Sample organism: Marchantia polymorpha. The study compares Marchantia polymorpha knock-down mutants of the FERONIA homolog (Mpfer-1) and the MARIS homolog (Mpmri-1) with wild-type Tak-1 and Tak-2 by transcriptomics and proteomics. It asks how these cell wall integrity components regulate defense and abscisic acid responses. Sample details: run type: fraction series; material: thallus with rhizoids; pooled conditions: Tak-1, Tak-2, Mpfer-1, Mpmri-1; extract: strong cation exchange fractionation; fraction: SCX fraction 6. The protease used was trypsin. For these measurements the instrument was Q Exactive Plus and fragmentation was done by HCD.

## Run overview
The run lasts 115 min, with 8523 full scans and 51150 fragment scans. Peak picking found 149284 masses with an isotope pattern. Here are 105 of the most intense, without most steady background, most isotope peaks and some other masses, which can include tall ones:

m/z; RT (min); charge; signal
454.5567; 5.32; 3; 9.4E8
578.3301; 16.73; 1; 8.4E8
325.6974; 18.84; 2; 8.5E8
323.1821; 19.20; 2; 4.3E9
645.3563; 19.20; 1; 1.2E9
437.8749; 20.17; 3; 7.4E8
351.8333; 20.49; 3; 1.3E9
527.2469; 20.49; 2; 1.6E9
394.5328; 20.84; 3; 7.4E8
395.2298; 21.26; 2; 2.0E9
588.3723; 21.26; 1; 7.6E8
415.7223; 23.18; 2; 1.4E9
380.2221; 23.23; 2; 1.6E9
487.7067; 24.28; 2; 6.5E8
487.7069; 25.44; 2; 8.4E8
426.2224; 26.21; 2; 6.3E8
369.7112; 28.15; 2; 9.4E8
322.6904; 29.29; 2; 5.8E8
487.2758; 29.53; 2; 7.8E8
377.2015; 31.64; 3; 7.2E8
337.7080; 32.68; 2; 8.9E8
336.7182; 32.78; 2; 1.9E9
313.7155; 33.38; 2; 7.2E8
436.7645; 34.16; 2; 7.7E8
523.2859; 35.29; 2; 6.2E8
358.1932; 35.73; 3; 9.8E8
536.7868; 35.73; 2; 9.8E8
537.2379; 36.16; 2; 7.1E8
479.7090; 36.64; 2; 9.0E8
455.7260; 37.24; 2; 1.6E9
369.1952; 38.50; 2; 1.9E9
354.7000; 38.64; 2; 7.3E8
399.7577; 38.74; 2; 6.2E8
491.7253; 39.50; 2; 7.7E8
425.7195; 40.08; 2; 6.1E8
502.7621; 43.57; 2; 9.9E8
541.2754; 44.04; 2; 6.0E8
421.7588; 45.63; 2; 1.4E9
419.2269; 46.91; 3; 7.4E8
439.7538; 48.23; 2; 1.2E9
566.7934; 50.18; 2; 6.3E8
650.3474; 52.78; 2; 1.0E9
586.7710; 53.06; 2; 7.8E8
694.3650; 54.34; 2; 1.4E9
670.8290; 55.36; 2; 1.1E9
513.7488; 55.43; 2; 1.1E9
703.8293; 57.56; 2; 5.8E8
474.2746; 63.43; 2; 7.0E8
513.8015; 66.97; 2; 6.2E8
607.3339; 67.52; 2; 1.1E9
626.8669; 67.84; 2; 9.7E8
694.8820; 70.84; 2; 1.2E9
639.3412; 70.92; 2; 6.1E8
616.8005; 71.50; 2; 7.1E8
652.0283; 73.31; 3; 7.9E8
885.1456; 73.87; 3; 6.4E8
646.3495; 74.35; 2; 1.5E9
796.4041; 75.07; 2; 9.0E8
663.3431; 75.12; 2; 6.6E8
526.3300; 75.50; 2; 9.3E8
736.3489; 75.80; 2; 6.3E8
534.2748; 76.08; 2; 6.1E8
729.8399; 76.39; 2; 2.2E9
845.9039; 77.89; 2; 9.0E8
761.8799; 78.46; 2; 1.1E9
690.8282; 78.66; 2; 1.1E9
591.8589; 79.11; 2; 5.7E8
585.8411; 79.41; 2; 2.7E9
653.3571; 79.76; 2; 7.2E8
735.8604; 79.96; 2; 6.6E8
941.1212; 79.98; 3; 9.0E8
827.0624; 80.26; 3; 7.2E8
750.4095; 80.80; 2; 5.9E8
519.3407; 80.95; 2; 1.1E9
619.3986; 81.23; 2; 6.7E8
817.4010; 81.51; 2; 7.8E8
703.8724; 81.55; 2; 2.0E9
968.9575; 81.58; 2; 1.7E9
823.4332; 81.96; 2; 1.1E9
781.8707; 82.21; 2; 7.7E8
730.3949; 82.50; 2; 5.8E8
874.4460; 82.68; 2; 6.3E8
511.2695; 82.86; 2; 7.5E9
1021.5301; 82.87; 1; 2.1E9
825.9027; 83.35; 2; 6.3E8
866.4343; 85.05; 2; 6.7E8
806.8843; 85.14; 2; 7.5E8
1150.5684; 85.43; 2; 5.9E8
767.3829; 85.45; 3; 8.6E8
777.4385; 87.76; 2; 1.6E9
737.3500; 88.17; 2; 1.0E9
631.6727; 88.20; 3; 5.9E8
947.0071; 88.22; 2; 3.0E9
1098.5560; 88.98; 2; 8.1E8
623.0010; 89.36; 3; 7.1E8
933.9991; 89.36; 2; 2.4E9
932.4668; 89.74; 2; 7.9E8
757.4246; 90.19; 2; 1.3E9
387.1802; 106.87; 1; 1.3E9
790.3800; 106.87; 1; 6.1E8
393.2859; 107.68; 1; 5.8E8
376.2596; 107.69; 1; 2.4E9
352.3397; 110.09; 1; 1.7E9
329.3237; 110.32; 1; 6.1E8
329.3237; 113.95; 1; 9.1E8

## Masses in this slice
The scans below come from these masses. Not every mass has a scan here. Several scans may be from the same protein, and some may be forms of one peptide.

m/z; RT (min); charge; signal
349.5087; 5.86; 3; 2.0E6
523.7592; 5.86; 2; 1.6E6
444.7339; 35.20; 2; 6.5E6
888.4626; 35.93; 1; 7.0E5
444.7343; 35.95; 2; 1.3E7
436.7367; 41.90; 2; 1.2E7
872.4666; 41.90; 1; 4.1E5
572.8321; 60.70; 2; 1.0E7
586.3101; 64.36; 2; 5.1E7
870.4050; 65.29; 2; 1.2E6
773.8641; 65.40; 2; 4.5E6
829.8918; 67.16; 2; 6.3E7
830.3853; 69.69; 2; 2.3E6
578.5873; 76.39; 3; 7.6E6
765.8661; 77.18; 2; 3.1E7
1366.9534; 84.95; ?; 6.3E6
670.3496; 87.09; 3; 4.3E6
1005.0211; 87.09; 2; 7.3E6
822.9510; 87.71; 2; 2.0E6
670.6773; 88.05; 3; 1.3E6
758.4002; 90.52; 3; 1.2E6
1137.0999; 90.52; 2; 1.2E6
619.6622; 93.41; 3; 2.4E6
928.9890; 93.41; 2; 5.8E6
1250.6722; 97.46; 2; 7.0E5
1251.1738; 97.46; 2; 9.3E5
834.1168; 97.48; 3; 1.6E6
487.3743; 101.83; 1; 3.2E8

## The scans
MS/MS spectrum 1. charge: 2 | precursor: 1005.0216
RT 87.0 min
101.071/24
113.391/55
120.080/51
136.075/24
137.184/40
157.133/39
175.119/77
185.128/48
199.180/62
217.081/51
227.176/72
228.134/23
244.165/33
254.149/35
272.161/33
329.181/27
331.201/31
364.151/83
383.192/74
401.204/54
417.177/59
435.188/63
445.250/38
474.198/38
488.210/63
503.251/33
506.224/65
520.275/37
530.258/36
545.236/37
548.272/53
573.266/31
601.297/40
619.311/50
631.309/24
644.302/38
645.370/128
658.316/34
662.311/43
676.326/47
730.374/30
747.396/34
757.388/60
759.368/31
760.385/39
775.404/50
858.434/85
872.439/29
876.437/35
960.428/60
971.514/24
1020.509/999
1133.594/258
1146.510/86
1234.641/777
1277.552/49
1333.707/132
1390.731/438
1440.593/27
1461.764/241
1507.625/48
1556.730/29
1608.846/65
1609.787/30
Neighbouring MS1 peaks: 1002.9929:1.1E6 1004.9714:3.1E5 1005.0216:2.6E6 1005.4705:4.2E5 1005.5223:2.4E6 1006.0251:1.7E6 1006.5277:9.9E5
Fragment matches:
175.119 y1+ +R
445.250 y4+ +NGV
645.370 y6+ +TV
760.385 y7+ +D
1020.509 y9+ +PY
1133.594 y10+ +L
1234.641 y11+ +T
1333.707 y12+ +V
1390.731 y13+ +G
1461.764 y14+ +A
1608.846 y15+ +F
185.128 b2+ +AL
272.161 b3+ +S
401.204 b4+ +E
548.272 b5+ +F
619.311 b6+ +A
676.326 b7+ +G
775.404 b8+ +V
876.437 b9+ +T
254.149 b3-H2O+
383.192 b4-H2O+
530.258 b5-H2O+
601.297 b6-H2O+
658.316 b7-H2O+
757.388 b8-H2O+
858.434 b9-H2O+
971.514 b10-H2O+
157.133 a2+
244.165 a3+
520.275 a5+
217.081 SE internal
228.134 AGV internal
329.181 AGVT internal
364.151 SEF internal
435.188 SEFA internal
120.080 Imm-F
136.075 Imm-Y
Peptide candidates:
- ALSEFAGVTLPYDTVNGVR - 99%
Source protein: NADH dehydrogenase [ubiquinone] iron-sulfur protein 1, mitochondrial (AXG93_2423s1290, A0A176VNQ2)

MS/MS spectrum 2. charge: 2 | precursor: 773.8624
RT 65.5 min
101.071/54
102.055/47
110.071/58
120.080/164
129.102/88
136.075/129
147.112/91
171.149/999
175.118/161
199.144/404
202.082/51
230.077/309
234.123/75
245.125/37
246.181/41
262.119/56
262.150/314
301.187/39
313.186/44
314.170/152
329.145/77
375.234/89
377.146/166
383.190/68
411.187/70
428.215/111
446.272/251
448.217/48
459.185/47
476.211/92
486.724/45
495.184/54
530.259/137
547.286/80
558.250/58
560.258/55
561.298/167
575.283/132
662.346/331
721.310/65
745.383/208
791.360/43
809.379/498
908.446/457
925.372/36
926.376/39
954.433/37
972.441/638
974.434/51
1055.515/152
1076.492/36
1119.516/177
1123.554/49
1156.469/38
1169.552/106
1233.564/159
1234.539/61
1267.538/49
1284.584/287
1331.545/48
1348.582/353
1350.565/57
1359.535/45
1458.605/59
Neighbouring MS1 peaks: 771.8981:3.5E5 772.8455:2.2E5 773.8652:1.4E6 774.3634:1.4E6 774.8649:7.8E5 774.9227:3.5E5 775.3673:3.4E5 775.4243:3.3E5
Fragment matches:
175.118 y1+ +R
262.150 y2+ +S
375.234 y3+ +I
446.272 y4+ +A
561.298 y5+ +D
662.346 y6+ +T
809.379 y7+ +M[Oxidation]
972.441 y8+ +Y
486.724 y8++
1119.516 y9+ +F
560.258 y9++
1233.564 y10+ +N
1348.582 y11+ +D
199.144 b2+ +VV
314.170 b3+ +D
428.215 b4+ +N
575.283 b5+ +F
245.125 y2-NH3+
745.383 y7-CH4SO+
791.360 y7-H2O+
908.446 y8-CH4SO+
954.433 y8-H2O+
1055.515 y9-CH4SO+
1169.552 y10-CH4SO+
1284.584 y11-CH4SO+
1331.545 y11-NH3+
411.187 b4-NH3+
558.250 b5-NH3+
721.310 b6-NH3+
171.149 a2+
547.286 a5+
202.082 DN-CO internal
230.077 DN internal
234.123 NF-CO internal
262.119 NF internal
329.145 VDN internal
377.146 DNF internal
476.211 VDNF internal
120.080 Imm-F
136.075 Imm-Y
Peptide candidates:
- VVDNFYM[Oxidation]TDAISR - 99%
Source protein: NADH dehydrogenase [ubiquinone] iron-sulfur protein 1, mitochondrial (AXG93_2423s1290, A0A176VNQ2)

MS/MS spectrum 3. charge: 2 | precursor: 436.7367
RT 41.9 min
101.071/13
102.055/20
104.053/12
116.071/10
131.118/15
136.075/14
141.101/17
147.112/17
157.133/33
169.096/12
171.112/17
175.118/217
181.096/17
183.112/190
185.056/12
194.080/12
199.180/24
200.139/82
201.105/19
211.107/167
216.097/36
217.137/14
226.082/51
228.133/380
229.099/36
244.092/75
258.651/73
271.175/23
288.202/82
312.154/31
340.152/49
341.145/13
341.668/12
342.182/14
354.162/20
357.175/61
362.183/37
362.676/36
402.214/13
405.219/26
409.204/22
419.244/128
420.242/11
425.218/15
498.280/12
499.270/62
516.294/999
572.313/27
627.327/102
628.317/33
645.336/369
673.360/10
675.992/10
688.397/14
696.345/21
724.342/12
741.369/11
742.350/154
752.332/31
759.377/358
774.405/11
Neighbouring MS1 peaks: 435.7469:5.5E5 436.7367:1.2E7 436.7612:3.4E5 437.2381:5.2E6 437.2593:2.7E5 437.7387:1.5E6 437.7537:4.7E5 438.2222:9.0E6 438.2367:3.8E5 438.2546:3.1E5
Fragment matches:
175.118 y1+ +R
288.202 y2+ +I
419.244 y3+ +M
516.294 y4+ +P
258.651 y4++
645.336 y5+ +E
759.377 y6+ +N
228.133 b2+ +LN
357.175 b3+ +E
271.175 y2-NH3+
402.214 y3-NH3+
499.270 y4-NH3+
627.327 y5-H2O+
741.369 y6-H2O+
742.350 y6-NH3+
211.107 b2-NH3+
340.152 b3-NH3+
200.139 a2+
201.105 PM-CO internal
216.097 NE-CO internal
226.082 NE-H2O internal
229.099 PM internal
244.092 NE internal
341.145 NEP internal
342.182 PMI internal
102.055 Imm-E
104.053 Imm-M
Peptide candidates:
- LNEPMIR - 99%
Source protein: NADH dehydrogenase [ubiquinone] iron-sulfur protein 1, mitochondrial (AXG93_2423s1290, A0A176VNQ2)

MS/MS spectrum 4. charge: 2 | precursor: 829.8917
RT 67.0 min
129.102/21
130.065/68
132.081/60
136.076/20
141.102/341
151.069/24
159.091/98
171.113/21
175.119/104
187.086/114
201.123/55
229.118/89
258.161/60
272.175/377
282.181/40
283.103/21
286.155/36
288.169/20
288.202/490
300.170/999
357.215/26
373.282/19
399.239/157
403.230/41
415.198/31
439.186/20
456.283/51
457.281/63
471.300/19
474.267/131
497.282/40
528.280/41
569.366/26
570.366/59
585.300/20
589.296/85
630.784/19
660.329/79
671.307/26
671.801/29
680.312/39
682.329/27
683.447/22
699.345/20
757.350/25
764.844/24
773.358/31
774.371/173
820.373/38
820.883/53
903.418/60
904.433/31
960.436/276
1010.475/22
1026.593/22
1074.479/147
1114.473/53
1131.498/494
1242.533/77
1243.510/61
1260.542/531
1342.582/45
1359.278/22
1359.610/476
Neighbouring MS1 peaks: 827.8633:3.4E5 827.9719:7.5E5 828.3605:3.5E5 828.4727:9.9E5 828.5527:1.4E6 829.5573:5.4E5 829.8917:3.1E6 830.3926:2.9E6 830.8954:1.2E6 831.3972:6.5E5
Fragment matches:
175.119 y1+ +R
288.202 y2+ +L
403.230 y3+ +D
474.267 y4+ +A
589.296 y5+ +D
660.329 y6+ +A
774.371 y7+ +N
903.418 y8+ +E
960.436 y9+ +G
1074.479 y10+ +N
1131.498 y11+ +G
1260.542 y12+ +E
1359.610 y13+ +V
680.312 y13++
300.170 b2+ +LW
399.239 b3+ +V
528.280 b4+ +E
585.300 b5+ +G
699.345 b6+ +N
757.350 y7-NH3+
1114.473 y11-NH3+
1242.533 y12-H2O+
1243.510 y12-NH3+
1342.582 y13-NH3+
671.307 y13-H2O++
671.801 y13-NH3++
272.175 a2+
820.883 parent-H2O++
201.123 VE-CO internal
229.118 VE internal
258.161 WV-CO internal
286.155 WV internal
415.198 WVE internal
159.091 Imm-W
Peptide candidates:
- LWVEGNGENADADLR - 99%
Source protein: NADH dehydrogenase [ubiquinone] iron-sulfur protein 1, mitochondrial (AXG93_2423s1290, A0A176VNQ2)

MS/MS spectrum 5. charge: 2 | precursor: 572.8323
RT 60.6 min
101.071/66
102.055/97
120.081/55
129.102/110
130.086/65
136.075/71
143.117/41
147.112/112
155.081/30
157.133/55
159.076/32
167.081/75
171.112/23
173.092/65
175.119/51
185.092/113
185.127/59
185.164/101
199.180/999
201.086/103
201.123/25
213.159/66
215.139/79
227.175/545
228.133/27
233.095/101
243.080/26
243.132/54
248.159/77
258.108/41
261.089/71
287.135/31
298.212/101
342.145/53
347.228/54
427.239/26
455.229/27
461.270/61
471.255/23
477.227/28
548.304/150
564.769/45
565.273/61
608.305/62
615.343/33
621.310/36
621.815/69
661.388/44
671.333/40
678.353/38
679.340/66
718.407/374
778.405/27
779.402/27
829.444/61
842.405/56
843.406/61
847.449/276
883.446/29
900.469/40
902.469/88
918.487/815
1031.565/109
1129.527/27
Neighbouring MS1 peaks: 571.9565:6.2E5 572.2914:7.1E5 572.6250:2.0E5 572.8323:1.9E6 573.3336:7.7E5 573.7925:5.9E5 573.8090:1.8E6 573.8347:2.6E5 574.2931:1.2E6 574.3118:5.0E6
Fragment matches:
147.112 y1+ +K
248.159 y2+ +T
347.228 y3+ +V
461.270 y4+ +N
548.304 y5+ +S
661.388 y6+ +L
718.407 y7+ +G
847.449 y8+ +E
918.487 y9+ +A
1031.565 y10+ +L
227.175 b2+ +LL
298.212 b3+ +A
129.102 y1-H2O+
130.086 y1-NH3+
829.444 y8-H2O+
900.469 y9-H2O+
199.180 a2+
143.117 GL-CO internal
157.133 LA-CO internal
171.112 GL internal
173.092 AE-CO internal
185.127 LA internal
201.086 AE internal
201.123 LS internal
258.108 AEG internal
102.055 Imm-E
Peptide candidates:
- LLAEGLSNVTK - 99%
Source protein: Ribosomal L1 domain-containing protein 1 (Mp_1g11260, A0AAF6ANY6)

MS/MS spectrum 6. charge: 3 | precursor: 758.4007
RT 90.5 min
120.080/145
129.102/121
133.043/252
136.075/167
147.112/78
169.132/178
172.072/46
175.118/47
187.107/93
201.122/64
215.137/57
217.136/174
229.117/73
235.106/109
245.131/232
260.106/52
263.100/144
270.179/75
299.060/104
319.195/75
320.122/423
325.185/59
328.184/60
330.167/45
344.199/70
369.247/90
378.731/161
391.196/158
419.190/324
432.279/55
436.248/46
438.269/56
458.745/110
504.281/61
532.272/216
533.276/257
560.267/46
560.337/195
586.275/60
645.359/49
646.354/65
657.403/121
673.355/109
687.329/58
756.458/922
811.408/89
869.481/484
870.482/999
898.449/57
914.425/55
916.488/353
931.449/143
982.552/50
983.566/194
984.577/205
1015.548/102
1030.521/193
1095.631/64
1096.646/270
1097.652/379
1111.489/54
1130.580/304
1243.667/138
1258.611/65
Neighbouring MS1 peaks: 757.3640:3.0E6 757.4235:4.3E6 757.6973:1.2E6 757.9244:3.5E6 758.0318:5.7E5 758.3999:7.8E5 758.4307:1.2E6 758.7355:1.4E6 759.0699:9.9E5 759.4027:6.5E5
Fragment matches:
147.112 y1+ +K
319.195 y3+ +TA
432.279 y4+ +L
560.337 y6+ +GA
756.458 y8+ +PV
378.731 y8++
916.488 y9+ +C[Carbamidomethyl]
458.745 y9++
1015.548 y10+ +V
1130.580 y11+ +D
1243.667 y12+ +I
245.131 b2+ +LM
344.199 b3+ +V
560.267 b5+ +SE
673.355 b6+ +L
931.449 b9+ +SGN
1030.521 b10+ +V
1258.611 b12+ +ID
129.102 y1-H2O+
201.122 y2-NH3+
914.425 b9-NH3+
217.136 a2+
645.359 a6+
325.185 PVGA internal
328.184 VID internal
438.269 PVGAL internal
133.043 Imm-C(cam)
Peptide candidates:
- LMVSELSGNVIDVC[Carbamidomethyl]PVGALTAK - 99%
Source protein: NADH dehydrogenase [ubiquinone] iron-sulfur protein 1, mitochondrial (AXG93_2423s1290, A0A176VNQ2)

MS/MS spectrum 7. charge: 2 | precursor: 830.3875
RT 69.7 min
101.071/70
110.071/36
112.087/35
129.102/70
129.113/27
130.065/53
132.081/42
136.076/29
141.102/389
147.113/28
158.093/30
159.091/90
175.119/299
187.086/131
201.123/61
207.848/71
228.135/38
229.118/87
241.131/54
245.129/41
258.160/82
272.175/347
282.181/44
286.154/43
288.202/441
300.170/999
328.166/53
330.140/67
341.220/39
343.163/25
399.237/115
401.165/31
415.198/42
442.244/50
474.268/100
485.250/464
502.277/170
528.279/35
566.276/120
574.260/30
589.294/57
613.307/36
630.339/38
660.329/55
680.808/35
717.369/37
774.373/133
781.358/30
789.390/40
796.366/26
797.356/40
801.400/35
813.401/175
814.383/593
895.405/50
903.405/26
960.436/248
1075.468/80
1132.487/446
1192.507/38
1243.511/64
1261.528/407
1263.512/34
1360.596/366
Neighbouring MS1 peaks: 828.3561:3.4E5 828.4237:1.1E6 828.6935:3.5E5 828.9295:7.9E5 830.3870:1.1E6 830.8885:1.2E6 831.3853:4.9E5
Against scan 4, the neutral mass is about 0.99 Da heavier. The peaks in common include that scan's b4+, y1+, y2+, y4+, y5+, y6+, y7+ and y9+. Moved by the same mass, divided by the ion's charge: that scan's y10+ to 1075.468, y11+ to 1132.487, y12+ to 1261.528, y13+ to 1360.596, y13++ to 680.808.
Fragment matches:
175.119 y1+ +R
288.202 y2+ +L
474.268 y4+ +AD
589.294 y5+ +D
660.329 y6+ +A
774.373 y7+ +N
960.436 y9+ +GE
1075.468 y10+ +N[Deamidated]
1132.487 y11+ +G
1261.528 y12+ +E
1360.596 y13+ +V
680.808 y13++
300.170 b2+ +LW
399.237 b3+ +V
528.279 b4+ +E
158.093 y1-NH3+
1243.511 y12-H2O+
272.175 a2+
201.123 VE-CO internal
229.118 VE internal
258.160 WV-CO internal
286.154 WV internal
401.165 VEGN[Deamidated] internal
415.198 WVE internal
112.087 Imm-R-NH3
129.113 Imm-R
159.091 Imm-W
Peptide candidates:
- LWVEGN[Deamidated]GENADADLR - 99%
Source protein: NADH dehydrogenase [ubiquinone] iron-sulfur protein 1, mitochondrial (AXG93_2423s1290, A0A176VNQ2)

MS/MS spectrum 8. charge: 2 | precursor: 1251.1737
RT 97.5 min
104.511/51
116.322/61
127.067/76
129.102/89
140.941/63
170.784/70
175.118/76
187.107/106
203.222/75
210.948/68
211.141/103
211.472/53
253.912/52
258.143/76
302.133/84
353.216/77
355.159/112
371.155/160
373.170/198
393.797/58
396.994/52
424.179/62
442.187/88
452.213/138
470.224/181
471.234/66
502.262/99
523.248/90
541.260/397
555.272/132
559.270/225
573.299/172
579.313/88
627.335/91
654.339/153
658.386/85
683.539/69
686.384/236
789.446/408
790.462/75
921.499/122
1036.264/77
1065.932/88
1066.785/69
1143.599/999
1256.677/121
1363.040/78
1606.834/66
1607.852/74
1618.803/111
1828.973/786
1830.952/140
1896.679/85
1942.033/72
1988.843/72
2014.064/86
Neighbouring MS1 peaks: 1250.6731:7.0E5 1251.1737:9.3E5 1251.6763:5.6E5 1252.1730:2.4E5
Fragment matches:
579.313 y5+
789.446 y7+ +PL
1143.599 y10+ +PEQ
1256.677 y11+ +I
1828.973 y16+
187.107 b2+ +SV
302.133 b3+ +D
559.270 b6+ +SVA
371.155 b4-H2O+
470.224 b5-H2O+
541.260 b6-H2O+
654.339 b7-H2O+
211.141 LP internal
258.143 SVA internal
355.159 PEQ internal
373.170 DSVA internal
452.213 PEQP internal
502.262 PIYQ internal
573.299 PIYQA internal
686.384 PIYQAI internal
Peptide candidates:
- SVDSVALPIYQAIPEQPLKLDGF via the M+1 peak - 90%
Source protein: Ribosomal L1 domain-containing protein 1 (Mp_1g11260, A0AAF6ANY6)

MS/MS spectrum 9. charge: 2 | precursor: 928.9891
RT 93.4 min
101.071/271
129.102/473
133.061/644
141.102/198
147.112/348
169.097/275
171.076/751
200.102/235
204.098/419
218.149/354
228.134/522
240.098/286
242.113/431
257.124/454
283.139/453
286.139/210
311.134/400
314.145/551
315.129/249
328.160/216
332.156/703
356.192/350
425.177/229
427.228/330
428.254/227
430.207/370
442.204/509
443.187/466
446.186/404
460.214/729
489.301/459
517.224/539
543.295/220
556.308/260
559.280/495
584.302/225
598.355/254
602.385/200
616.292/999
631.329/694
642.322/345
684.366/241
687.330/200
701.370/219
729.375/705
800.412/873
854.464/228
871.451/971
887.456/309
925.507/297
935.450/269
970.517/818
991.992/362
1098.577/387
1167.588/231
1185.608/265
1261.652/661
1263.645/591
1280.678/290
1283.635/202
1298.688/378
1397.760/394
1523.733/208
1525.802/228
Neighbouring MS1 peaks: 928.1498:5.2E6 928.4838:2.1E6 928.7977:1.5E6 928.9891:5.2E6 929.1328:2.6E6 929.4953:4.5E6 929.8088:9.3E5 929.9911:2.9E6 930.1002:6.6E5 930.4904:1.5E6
Fragment matches:
133.061 y1+ +N
204.098 y2+ +A
332.156 y3+ +Q
460.214 y4+ +Q
559.280 y5+ +V
887.456 y8+ +QSI
446.186 b4+
517.224 b5+ +A
616.292 b6+ +V
729.375 b7+ +L
800.412 b8+ +A
871.451 b9+ +A
970.517 b10+ +V
1098.577 b11+ +Q
1185.608 b12+ +S
1298.688 b13+ +I
1397.760 b14+ +V
314.145 y3-H2O+
315.129 y3-NH3+
442.204 y4-H2O+
443.187 y4-NH3+
427.228 b9-H2O++
1167.588 b12-H2O+
584.302 b12-H2O++
1280.678 b13-H2O+
200.102 QA internal
228.134 VQ internal
257.124 QQ internal
286.139 DAV internal
328.160 QQA internal
356.192 VQQ internal
101.071 Imm-Q
Peptide candidates:
- SDKDAVLAAVQSIVQQAN - 99%
Source protein: NADH dehydrogenase [ubiquinone] iron-sulfur protein 1, mitochondrial (AXG93_2423s1290, A0A176VNQ2)

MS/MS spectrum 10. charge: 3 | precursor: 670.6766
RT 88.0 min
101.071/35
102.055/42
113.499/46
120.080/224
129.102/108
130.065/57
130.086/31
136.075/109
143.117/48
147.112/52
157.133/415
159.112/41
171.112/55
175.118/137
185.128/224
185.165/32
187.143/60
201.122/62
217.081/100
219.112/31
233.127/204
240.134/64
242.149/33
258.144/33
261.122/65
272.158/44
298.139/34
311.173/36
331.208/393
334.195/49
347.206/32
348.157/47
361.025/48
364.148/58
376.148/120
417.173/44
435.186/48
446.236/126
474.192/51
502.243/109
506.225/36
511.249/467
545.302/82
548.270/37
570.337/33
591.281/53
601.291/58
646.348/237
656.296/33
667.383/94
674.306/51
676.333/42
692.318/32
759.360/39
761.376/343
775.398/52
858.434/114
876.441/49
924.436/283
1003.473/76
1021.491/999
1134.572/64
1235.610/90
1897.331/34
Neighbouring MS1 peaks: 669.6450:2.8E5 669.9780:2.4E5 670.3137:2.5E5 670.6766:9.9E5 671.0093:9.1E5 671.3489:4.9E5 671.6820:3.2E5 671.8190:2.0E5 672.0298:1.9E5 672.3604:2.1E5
Against scan 1, the neutral mass is about 0.98 Da heavier. The peaks in common include scan 1's b2+, b3+, b5+, b7+, b8+, b9+ and y1+. Shifted by that mass: that scan's y4+ to 446.236, y6+ to 646.348, y7+ to 761.376, y9+ to 1021.491, y10+ to 1134.572.
Fragment matches:
175.118 y1+ +R
331.208 y3+ +GV
446.236 y4+ +N[Deamidated]
545.302 y5+ +V
646.348 y6+ +T
761.376 y7+ +D
924.436 y8+ +Y
1021.491 y9+ +P
511.249 y9++
1134.572 y10+ +L
1235.610 y11+ +T
185.128 b2+ +AL
272.158 b3+ +S
548.270 b5+ +EF
676.333 b7+ +AG
775.398 b8+ +V
876.441 b9+ +T
1003.473 y9-H2O+
502.243 y9-H2O++
601.291 b6-H2O+
858.434 b9-H2O+
157.133 a2+
201.122 LS internal
217.081 SE internal
219.112 FA internal
233.127 PY-CO internal
240.134 GVT-H2O internal
258.144 GVT internal
261.122 PY internal
364.148 SEF internal
376.148 PYD internal
435.186 SEFA internal
102.055 Imm-E
120.080 Imm-F
136.075 Imm-Y
Peptide candidates:
- ALSEFAGVTLPYDTVN[Deamidated]GVR - 99%
Source protein: NADH dehydrogenase [ubiquinone] iron-sulfur protein 1, mitochondrial (AXG93_2423s1290, A0A176VNQ2)

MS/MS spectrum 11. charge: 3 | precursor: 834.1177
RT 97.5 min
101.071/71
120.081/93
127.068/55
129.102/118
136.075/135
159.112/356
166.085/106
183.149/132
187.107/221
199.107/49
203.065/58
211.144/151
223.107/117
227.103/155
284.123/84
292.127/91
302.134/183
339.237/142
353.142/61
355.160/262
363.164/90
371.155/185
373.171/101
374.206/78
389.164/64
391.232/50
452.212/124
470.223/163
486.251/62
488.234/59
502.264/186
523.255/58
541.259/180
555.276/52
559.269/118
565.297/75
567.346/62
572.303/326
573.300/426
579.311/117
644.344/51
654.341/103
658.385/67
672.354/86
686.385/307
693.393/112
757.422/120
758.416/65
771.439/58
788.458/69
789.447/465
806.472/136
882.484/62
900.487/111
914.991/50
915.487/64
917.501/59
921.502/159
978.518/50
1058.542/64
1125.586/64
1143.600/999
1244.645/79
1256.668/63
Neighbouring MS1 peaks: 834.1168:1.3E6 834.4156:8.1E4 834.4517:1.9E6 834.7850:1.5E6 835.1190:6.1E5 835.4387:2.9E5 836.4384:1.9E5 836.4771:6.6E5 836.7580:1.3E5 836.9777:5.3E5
Fragment matches:
166.085 y1+ +F
223.107 y2+ +G
579.311 y5+ +KLD
789.447 y7+ +PL
917.501 y8+ +Q
1143.600 y10+ +PE
572.303 y10++
914.991 y16++
187.107 b2+ +SV
302.134 b3+ +D
389.164 b4+ +S
488.234 b5+ +V
559.269 b6+ +A
672.354 b7+ +L
882.484 b9+ +PI
1244.645 b12+ +YQA
771.439 y7-H2O+
900.487 y8-NH3+
1125.586 y10-H2O+
284.123 b3-H2O+
371.155 b4-H2O+
470.223 b5-H2O+
541.259 b6-H2O+
654.341 b7-H2O+
159.112 a2+
183.149 LP-CO internal
199.107 PE-CO internal
203.065 DS internal
211.144 LP internal
227.103 PE internal
292.127 YQ internal
339.237 PLK internal
355.160 PEQ internal
363.164 YQA internal
373.171 DSVA internal
374.206 PIY internal
452.212 PEQP internal
502.264 PIYQ internal
565.297 PEQPL internal
567.346 PLKLD internal
573.300 PIYQA internal
686.385 PIYQAI internal
693.393 PEQPLK internal
101.071 Imm-Q
120.081 Imm-F
136.075 Imm-Y
915.487 y16++ isotope
Peptide candidates:
- SVDSVALPIYQAIPEQPLKLDGF - 99%
Source protein: Ribosomal L1 domain-containing protein 1 (Mp_1g11260, A0AAF6ANY6)

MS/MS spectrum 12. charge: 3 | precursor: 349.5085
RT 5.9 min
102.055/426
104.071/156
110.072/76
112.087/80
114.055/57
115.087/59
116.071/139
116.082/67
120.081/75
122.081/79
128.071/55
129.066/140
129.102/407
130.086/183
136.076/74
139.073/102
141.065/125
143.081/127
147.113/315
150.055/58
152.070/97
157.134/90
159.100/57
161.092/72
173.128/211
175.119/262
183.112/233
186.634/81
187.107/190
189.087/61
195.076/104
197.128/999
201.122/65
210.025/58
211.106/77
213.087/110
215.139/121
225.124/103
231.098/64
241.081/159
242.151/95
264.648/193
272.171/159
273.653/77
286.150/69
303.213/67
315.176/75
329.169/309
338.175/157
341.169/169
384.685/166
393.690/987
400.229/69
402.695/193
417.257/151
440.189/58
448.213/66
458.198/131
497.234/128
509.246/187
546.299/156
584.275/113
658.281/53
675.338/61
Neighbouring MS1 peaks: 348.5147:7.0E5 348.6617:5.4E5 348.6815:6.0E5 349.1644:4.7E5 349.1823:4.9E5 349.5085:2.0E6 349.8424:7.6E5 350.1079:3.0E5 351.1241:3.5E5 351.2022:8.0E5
Fragment matches:
147.113 y1+ +K
303.213 y2+ +R
417.257 y3+ +N
546.299 y4+ +E
273.653 y4++
675.338 y5+ +E
338.175 y5++
402.695 y6++ +E
129.102 y1-H2O+
130.086 y1-NH3+
400.229 y3-NH3+
264.648 y4-H2O++
329.169 y5-H2O++
393.690 y6-H2O++
225.124 b2-H2O+
102.055 a1+
215.139 a2+
112.087 Imm-R-NH3
Peptide candidates:
- ELEEENRK - 99%
Source protein: Uncharacterized protein (AXG93_1504s1150, A0A176VQR1)

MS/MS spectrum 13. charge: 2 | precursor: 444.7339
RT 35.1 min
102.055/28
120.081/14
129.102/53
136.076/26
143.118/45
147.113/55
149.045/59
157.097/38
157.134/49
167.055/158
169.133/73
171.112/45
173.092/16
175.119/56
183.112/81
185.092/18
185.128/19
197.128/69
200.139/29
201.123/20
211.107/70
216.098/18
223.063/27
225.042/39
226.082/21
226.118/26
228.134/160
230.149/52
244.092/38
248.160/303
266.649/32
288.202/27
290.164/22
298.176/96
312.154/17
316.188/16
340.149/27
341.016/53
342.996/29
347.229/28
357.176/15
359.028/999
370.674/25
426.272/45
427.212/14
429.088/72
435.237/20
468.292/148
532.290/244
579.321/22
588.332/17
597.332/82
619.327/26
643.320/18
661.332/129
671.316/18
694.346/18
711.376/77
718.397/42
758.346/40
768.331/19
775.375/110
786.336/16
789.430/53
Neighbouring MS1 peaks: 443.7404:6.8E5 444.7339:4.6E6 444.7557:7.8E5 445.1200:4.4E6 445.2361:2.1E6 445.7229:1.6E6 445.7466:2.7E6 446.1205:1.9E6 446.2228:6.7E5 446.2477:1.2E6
Relative to scan 3, the neutral mass is about 15.99 Da heavier. Shared peaks include that scan's b2+, b3+, y1+ and y2+. Moved by the same mass, divided by the ion's charge: that scan's y3+ to 435.237, y4+ to 532.290, y4++ to 266.649, y5+ to 661.332, y6+ to 775.375.
Fragment matches:
175.119 y1+ +R
288.202 y2+ +I
435.237 y3+ +M[Oxidation]
532.290 y4+ +P
266.649 y4++
661.332 y5+ +E
775.375 y6+ +N
228.134 b2+ +LN
357.176 b3+ +E
468.292 y4-CH4SO+
597.332 y5-CH4SO+
643.320 y5-H2O+
711.376 y6-CH4SO+
758.346 y6-NH3+
211.107 b2-NH3+
340.149 b3-NH3+
200.139 a2+
102.055 Imm-E
Peptide candidates:
- LNEPM[Oxidation]IR - 99%
Source protein: NADH dehydrogenase [ubiquinone] iron-sulfur protein 1, mitochondrial (AXG93_2423s1290, A0A176VNQ2)

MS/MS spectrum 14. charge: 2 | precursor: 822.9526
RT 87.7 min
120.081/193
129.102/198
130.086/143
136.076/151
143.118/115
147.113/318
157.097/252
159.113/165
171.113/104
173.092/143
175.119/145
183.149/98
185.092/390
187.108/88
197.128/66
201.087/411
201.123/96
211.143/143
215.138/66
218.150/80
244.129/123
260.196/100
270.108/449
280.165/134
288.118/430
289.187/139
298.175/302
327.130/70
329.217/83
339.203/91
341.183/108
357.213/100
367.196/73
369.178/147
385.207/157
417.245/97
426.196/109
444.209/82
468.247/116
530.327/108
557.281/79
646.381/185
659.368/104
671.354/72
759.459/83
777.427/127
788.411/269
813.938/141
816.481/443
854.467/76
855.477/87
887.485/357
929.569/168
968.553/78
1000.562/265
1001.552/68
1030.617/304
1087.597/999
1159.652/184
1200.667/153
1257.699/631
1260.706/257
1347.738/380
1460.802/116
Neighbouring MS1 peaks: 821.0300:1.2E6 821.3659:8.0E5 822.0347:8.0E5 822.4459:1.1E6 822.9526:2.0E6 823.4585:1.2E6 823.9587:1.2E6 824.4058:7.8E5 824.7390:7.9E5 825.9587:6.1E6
Fragment matches:
147.113 y1+ +K
260.196 y2+ +L
646.381 y6+
759.459 y7+ +I
816.481 y8+ +G
929.569 y9+ +L
1030.617 y10+ +T
1159.652 y11+ +E
1260.706 y12+ +T
1347.738 y13+ +S
1460.802 y14+ +L
185.092 b2+ +SP
298.175 b3+ +L
385.207 b4+ +S
129.102 y1-H2O+
130.086 y1-NH3+
280.165 b3-H2O+
367.196 b4-H2O+
468.247 b5-H2O+
157.097 a2+
357.213 a4+
813.938 parent-H2O++
Peptide candidates:
- SPLSTETLGISADLLK - 99%
Source protein: Uncharacterized protein (AXG93_1504s1150, A0A176VQR1)
Looks chimeric with: AESVGISLVEELQAAK (2+), giving b2+ 201.087, y2+ 218.150, b3+ 288.118, y3+ 289.187, y4+ 417.245, b5+ 444.209, y5+ 530.327, y6+ 659.368, y7+ 788.411, y8+ 887.485, y9+ 1000.562, y10+ 1087.597, y12+ 1257.699

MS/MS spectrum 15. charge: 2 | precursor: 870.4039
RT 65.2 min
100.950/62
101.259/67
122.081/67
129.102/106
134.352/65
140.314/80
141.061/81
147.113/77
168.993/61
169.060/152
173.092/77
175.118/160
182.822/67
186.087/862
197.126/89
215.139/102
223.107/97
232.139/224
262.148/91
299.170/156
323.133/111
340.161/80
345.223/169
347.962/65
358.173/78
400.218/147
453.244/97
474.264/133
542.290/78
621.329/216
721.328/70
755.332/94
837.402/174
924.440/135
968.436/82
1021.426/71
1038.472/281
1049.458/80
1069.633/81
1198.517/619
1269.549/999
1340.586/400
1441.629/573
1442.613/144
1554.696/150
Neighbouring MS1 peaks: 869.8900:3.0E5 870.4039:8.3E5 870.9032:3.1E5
Fragment matches:
175.118 y1+ +R
232.139 y2+ +G
345.223 y3+ +L
474.264 y4+ +E
621.329 y5+ +F
837.402 y7+ +SE
924.440 y8+ +S
1038.472 y9+ +N
1198.517 y10+ +C[Carbamidomethyl]
1269.549 y11+ +A
1340.586 y12+ +A
1441.629 y13+ +T
721.328 y13++
1554.696 y14+ +I
186.087 b2+ +GQ
299.170 b3+ +I
400.218 b4+ +T
542.290 b6+ +AA
169.060 b2-NH3+
453.244 b5-H2O+
173.092 TA internal
197.126 IT-H2O internal
215.139 IT internal
Peptide candidates:
- GQITAAC[Carbamidomethyl]NSSEFELGR - 99%
Source protein: Ribosomal L1 domain-containing protein 1 (Mp_1g11260, A0AAF6ANY6)

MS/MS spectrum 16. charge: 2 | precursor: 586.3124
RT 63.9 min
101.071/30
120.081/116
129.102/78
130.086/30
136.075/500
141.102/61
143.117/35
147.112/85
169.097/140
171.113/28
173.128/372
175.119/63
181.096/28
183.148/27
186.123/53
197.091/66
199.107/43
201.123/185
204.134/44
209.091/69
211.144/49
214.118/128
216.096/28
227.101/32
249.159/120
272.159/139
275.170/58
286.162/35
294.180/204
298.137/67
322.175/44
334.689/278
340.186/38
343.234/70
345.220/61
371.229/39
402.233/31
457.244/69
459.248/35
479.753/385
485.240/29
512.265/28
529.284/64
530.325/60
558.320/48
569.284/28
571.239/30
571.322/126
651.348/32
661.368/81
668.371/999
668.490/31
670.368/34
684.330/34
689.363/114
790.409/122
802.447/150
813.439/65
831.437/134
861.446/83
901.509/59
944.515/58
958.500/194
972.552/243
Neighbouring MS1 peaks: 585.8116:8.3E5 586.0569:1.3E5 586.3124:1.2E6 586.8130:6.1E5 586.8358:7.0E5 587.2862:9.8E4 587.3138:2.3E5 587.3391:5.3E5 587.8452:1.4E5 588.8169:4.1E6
Fragment matches:
147.112 y1+ +K
204.134 y2+ +G
275.170 y3+ +A
530.325 y6+ +AAI
661.368 y7+ +M
790.409 y8+ +E
861.446 y9+ +A
958.500 y10+ +P
479.753 y10++
214.118 b2+ +VN
129.102 y1-H2O+
130.086 y1-NH3+
371.229 y4-NH3+
197.091 b2-NH3+
186.123 a2+
298.137 PAE internal
Peptide candidates:
- VNPAEMAAIAGK - 99%
Source protein: NADH dehydrogenase [ubiquinone] iron-sulfur protein 1, mitochondrial (AXG93_2423s1290, A0A176VNQ2)
Looks chimeric with: TVAVIMVGGPTK (2+), giving b2+ 201.123, b3+ 272.159, y4+ 402.233, y6+ 558.320, y7+ 689.363, y8+ 802.447, y9+ 901.509, y10+ 972.552

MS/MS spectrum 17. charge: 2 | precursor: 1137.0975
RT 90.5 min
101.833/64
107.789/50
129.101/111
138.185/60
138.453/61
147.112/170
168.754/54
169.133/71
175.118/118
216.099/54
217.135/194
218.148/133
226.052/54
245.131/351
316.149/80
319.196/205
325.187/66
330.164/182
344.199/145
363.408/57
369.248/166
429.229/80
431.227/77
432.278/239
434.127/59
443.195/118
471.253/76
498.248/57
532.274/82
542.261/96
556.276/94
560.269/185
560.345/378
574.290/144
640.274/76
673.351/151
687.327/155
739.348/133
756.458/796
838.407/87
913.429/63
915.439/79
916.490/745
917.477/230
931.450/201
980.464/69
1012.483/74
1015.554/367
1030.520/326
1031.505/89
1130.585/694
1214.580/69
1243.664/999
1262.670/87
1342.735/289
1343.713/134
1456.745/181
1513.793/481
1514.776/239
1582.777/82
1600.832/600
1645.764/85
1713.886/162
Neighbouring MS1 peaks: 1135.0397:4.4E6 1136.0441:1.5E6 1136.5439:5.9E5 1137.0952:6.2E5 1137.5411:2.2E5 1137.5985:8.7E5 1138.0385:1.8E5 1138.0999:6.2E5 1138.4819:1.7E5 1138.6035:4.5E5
Same neutral mass as scan 6, in a different charge state and at about the same time. Recurring here: scan 6's y3+, y4+, y6+, y8+, y9+, y10+, y11+ and y12+.
Fragment matches:
147.112 y1+ +K
218.148 y2+ +A
319.196 y3+ +T
432.278 y4+ +L
560.345 y6+ +GA
756.458 y8+ +PV
916.490 y9+ +C[Carbamidomethyl]
1015.554 y10+ +V
1130.585 y11+ +D
1243.664 y12+ +I
1342.735 y13+ +V
1513.793 y15+ +GN
1600.832 y16+ +S
1713.886 y17+ +L
245.131 b2+ +LM
344.199 b3+ +V
431.227 b4+ +S
560.269 b5+ +E
673.351 b6+ +L
931.450 b9+ +SGN
1030.520 b10+ +V
129.101 y1-H2O+
542.261 b5-H2O+
913.429 b9-H2O+
217.135 a2+
532.274 a5+
316.149 VSE internal
325.187 PVGA internal
330.164 SEL internal
429.229 VSEL internal
Peptide candidates:
- LMVSELSGNVIDVC[Carbamidomethyl]PVGALTAK - 99%
Source protein: NADH dehydrogenase [ubiquinone] iron-sulfur protein 1, mitochondrial (AXG93_2423s1290, A0A176VNQ2)

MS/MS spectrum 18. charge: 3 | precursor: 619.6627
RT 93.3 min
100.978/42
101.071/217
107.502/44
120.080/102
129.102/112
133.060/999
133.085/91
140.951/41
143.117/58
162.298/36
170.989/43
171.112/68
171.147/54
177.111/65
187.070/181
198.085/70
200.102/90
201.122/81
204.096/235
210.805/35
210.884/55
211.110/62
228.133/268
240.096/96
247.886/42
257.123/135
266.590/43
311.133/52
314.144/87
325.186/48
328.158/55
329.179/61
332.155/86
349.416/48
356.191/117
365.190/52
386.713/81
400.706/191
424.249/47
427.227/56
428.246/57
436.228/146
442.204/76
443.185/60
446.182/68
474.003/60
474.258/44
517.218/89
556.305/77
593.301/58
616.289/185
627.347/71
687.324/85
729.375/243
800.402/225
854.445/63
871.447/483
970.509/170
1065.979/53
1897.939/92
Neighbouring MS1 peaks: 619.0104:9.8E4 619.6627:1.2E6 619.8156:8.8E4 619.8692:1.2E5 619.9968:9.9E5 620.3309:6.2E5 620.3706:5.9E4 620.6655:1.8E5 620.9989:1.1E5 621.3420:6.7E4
The same neutral mass as scan 9, at another charge and at about the same time. Recurring here: that scan's b6+, b7+, b8+, b9+, b10+, y1+, y2+ and y3+.
Fragment matches:
133.060 y1+ +N
204.096 y2+ +A
332.155 y3+ +Q
446.182 b4+
517.218 b5+ +A
616.289 b6+ +V
729.375 b7+ +L
365.190 b7++
800.402 b8+ +A
400.706 b8++
871.447 b9+ +A
436.228 b9++
970.509 b10+ +V
593.301 b12++ +QS
187.070 y2-NH3+
314.144 y3-H2O+
442.204 y4-H2O+
443.185 y4-NH3+
356.191 b7-H2O++
427.227 b9-H2O++
854.445 b17-NH3++
143.117 AV-CO internal
171.112 AV internal
200.102 QA internal
201.122 SI internal
228.133 VQ internal
257.123 QQ internal
328.158 QQA internal
329.179 QSI internal
428.246 VQSI internal
101.071 Imm-Q
Peptide candidates:
- SDKDAVLAAVQSIVQQAN - 99%
Source protein: NADH dehydrogenase [ubiquinone] iron-sulfur protein 1, mitochondrial (AXG93_2423s1290, A0A176VNQ2)

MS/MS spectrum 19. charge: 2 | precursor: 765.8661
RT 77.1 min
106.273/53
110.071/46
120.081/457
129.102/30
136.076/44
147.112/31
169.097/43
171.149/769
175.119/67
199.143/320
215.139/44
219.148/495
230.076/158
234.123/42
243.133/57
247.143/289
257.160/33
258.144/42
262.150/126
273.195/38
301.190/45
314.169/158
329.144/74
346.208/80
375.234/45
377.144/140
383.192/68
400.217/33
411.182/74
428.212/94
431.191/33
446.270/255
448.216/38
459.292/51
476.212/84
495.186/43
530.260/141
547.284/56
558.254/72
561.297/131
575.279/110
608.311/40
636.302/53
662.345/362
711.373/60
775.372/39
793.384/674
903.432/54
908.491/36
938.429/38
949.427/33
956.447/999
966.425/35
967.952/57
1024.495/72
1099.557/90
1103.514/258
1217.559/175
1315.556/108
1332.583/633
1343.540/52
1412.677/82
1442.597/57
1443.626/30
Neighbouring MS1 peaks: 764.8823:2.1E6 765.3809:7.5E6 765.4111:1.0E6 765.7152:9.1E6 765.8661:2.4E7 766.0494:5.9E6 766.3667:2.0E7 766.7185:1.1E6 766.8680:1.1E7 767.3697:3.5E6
Relative to scan 2, the neutral mass is about 15.99 Da lighter. Shared peaks include scan 2's b4+, b5+, y1+, y2+, y3+, y4+, y5+ and y6+. Shifted by that mass: that scan's y7+ to 793.384, y8+ to 956.447, y9+ to 1103.514, y10+ to 1217.559, y11+ to 1332.583.
Fragment matches:
175.119 y1+ +R
262.150 y2+ +S
375.234 y3+ +I
446.270 y4+ +A
561.297 y5+ +D
662.345 y6+ +T
793.384 y7+ +M
956.447 y8+ +Y
1103.514 y9+ +F
1217.559 y10+ +N
1332.583 y11+ +D
199.143 b2+ +VV
314.169 b3+ +D
428.212 b4+ +N
575.279 b5+ +F
775.372 y7-H2O+
938.429 y8-H2O+
1315.556 y11-NH3+
411.182 b4-NH3+
558.254 b5-NH3+
171.149 a2+
400.217 a4+
547.284 a5+
230.076 DN internal
329.144 VDN internal
377.144 DNF internal
476.212 VDNF internal
120.081 Imm-F
136.076 Imm-Y
Peptide candidates:
- VVDNFYMTDAISR - 99%
Source protein: NADH dehydrogenase [ubiquinone] iron-sulfur protein 1, mitochondrial (AXG93_2423s1290, A0A176VNQ2)
Looks chimeric with: FVIEAANHPTDPDADEILAQK (3+), giving y1+ 147.112, b2+ 247.143, y3+ 346.208, y4+ 459.292, y10+ 1099.557, y13+ 1412.677

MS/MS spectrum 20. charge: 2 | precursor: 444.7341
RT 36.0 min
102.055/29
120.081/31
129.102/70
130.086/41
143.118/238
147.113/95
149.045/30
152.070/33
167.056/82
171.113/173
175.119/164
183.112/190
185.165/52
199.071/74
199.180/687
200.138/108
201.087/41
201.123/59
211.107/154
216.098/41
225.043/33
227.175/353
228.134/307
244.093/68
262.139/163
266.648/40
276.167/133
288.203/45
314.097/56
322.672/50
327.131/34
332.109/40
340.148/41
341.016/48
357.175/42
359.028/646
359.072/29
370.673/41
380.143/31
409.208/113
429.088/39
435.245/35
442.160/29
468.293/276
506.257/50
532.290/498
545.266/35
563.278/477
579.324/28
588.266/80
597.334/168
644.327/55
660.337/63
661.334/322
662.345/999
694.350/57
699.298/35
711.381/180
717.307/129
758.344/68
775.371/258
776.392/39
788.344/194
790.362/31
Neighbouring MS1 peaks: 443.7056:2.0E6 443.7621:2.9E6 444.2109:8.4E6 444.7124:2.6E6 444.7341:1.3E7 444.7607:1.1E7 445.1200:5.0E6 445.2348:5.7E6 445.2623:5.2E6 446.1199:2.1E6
The same precursor as scan 13. The peaks in common include scan 13's b2+, b3+, y1+, y2+, y4+, y4++, y5+ and y6+.
Fragment matches:
175.119 y1+ +R
288.203 y2+ +I
532.290 y4+ +PM[Oxidation]
266.648 y4++
661.334 y5+ +E
775.371 y6+ +N
228.134 b2+ +LN
357.175 b3+ +E
468.293 y4-CH4SO+
597.334 y5-CH4SO+
711.381 y6-CH4SO+
758.344 y6-NH3+
211.107 b2-NH3+
340.148 b3-NH3+
200.138 a2+
102.055 Imm-E
Peptide candidates:
- LNEPM[Oxidation]IR - 99%
Source protein: NADH dehydrogenase [ubiquinone] iron-sulfur protein 1, mitochondrial (AXG93_2423s1290, A0A176VNQ2)

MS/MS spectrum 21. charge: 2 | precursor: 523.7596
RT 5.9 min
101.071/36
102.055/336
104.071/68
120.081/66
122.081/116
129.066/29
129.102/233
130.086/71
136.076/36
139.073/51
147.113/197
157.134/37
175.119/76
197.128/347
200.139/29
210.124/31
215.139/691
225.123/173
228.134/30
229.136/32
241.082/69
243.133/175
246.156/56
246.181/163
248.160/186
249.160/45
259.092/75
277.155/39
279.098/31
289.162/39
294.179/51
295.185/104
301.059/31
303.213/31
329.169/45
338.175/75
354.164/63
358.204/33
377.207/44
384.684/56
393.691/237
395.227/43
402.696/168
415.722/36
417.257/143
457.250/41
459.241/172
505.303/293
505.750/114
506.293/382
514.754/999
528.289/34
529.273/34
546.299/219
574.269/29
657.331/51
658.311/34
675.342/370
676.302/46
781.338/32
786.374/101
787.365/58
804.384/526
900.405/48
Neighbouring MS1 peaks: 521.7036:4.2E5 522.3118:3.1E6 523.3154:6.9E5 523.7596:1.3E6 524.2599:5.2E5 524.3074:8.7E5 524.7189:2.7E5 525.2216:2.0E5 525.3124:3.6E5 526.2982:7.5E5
The same neutral mass as scan 12, in a different charge state and at about the same time. The peaks in common include scan 12's y1+, y2+, y3+, y4+, y5+, y5++ and y6++.
Fragment matches:
147.113 y1+ +K
303.213 y2+ +R
417.257 y3+ +N
546.299 y4+ +E
675.342 y5+ +E
338.175 y5++
804.384 y6+ +E
402.696 y6++
459.241 y7++ +L
243.133 b2+ +EL
900.405 b7+
129.102 y1-H2O+
130.086 y1-NH3+
528.289 y4-H2O+
529.273 y4-NH3+
657.331 y5-H2O+
658.311 y5-NH3+
329.169 y5-H2O++
786.374 y6-H2O+
787.365 y6-NH3+
393.691 y6-H2O++
225.123 b2-H2O+
354.164 b3-H2O+
102.055 a1+
215.139 a2+
514.754 parent-H2O++
241.082 EE-H2O internal
259.092 EE internal
Peptide candidates:
- ELEEENRK - 99%
Source protein: Uncharacterized protein (AXG93_1504s1150, A0A176VQR1)

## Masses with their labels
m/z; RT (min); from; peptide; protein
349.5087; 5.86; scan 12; ELEEENRK; Uncharacterized protein (A0A176VQR1)
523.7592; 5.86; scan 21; ELEEENRK; Uncharacterized protein (A0A176VQR1)
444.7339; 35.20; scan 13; LNEPM[Oxidation]IR; NADH dehydrogenase [ubiquinone] iron-sulfur protein 1, mitochondrial (A0A176VNQ2)
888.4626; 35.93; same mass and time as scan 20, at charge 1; LNEPM[Oxidation]IR; NADH dehydrogenase [ubiquinone] iron-sulfur protein 1, mitochondrial (A0A176VNQ2)
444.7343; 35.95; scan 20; LNEPM[Oxidation]IR; NADH dehydrogenase [ubiquinone] iron-sulfur protein 1, mitochondrial (A0A176VNQ2)
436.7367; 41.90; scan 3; LNEPMIR; NADH dehydrogenase [ubiquinone] iron-sulfur protein 1, mitochondrial (A0A176VNQ2)
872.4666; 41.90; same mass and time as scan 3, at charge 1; LNEPMIR; NADH dehydrogenase [ubiquinone] iron-sulfur protein 1, mitochondrial (A0A176VNQ2)
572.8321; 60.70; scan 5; LLAEGLSNVTK; Ribosomal L1 domain-containing protein 1 (A0AAF6ANY6)
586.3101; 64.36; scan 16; VNPAEMAAIAGK; NADH dehydrogenase [ubiquinone] iron-sulfur protein 1, mitochondrial (A0A176VNQ2)
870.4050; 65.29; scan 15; GQITAAC[Carbamidomethyl]NSSEFELGR; Ribosomal L1 domain-containing protein 1 (A0AAF6ANY6)
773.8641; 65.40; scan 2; VVDNFYM[Oxidation]TDAISR; NADH dehydrogenase [ubiquinone] iron-sulfur protein 1, mitochondrial (A0A176VNQ2)
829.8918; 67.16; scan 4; LWVEGNGENADADLR; NADH dehydrogenase [ubiquinone] iron-sulfur protein 1, mitochondrial (A0A176VNQ2)
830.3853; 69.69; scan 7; LWVEGN[Deamidated]GENADADLR; NADH dehydrogenase [ubiquinone] iron-sulfur protein 1, mitochondrial (A0A176VNQ2)
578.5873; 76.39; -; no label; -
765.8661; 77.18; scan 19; VVDNFYMTDAISR; NADH dehydrogenase [ubiquinone] iron-sulfur protein 1, mitochondrial (A0A176VNQ2)
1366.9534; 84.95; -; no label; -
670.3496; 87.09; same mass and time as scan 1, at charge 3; ALSEFAGVTLPYDTVNGVR; NADH dehydrogenase [ubiquinone] iron-sulfur protein 1, mitochondrial (A0A176VNQ2)
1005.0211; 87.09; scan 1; ALSEFAGVTLPYDTVNGVR; NADH dehydrogenase [ubiquinone] iron-sulfur protein 1, mitochondrial (A0A176VNQ2)
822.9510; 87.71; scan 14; SPLSTETLGISADLLK; Uncharacterized protein (A0A176VQR1)
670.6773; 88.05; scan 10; ALSEFAGVTLPYDTVN[Deamidated]GVR; NADH dehydrogenase [ubiquinone] iron-sulfur protein 1, mitochondrial (A0A176VNQ2)
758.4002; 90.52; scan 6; LMVSELSGNVIDVC[Carbamidomethyl]PVGALTAK; NADH dehydrogenase [ubiquinone] iron-sulfur protein 1, mitochondrial (A0A176VNQ2)
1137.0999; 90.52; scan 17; LMVSELSGNVIDVC[Carbamidomethyl]PVGALTAK; NADH dehydrogenase [ubiquinone] iron-sulfur protein 1, mitochondrial (A0A176VNQ2)
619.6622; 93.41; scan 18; SDKDAVLAAVQSIVQQAN; NADH dehydrogenase [ubiquinone] iron-sulfur protein 1, mitochondrial (A0A176VNQ2)
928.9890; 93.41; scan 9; SDKDAVLAAVQSIVQQAN; NADH dehydrogenase [ubiquinone] iron-sulfur protein 1, mitochondrial (A0A176VNQ2)
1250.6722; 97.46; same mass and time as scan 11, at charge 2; SVDSVALPIYQAIPEQPLKLDGF; Ribosomal L1 domain-containing protein 1 (A0AAF6ANY6)
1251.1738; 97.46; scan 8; SVDSVALPIYQAIPEQPLKLDGF via the M+1 peak; Ribosomal L1 domain-containing protein 1 (A0AAF6ANY6)
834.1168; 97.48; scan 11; SVDSVALPIYQAIPEQPLKLDGF; Ribosomal L1 domain-containing protein 1 (A0AAF6ANY6)
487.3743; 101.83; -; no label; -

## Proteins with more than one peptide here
- Scans 1, 2, 3, 4, 6, 7, 9, 10, 13, 16, 17, 18, 19 and 20: 7 peptides of NADH dehydrogenase [ubiquinone] iron-sulfur protein 1, mitochondrial (AXG93_2423s1290, A0A176VNQ2). These scans cover residues 299-320, 388-394, 419-430, 452-466, 568-585, 706-724 and 766-778 of its 793 residues.
- Scans 5, 8, 11 and 15: 3 peptides of Ribosomal L1 domain-containing protein 1 (Mp_1g11260, A0AAF6ANY6). These scans cover residues 94-104, 168-183 and 230-252 of its 252 residues.
- Scans 12, 14 and 21: 2 peptides of Uncharacterized protein (AXG93_1504s1150, A0A176VQR1). These scans cover residues 362-369 and 697-712 of its 871 residues.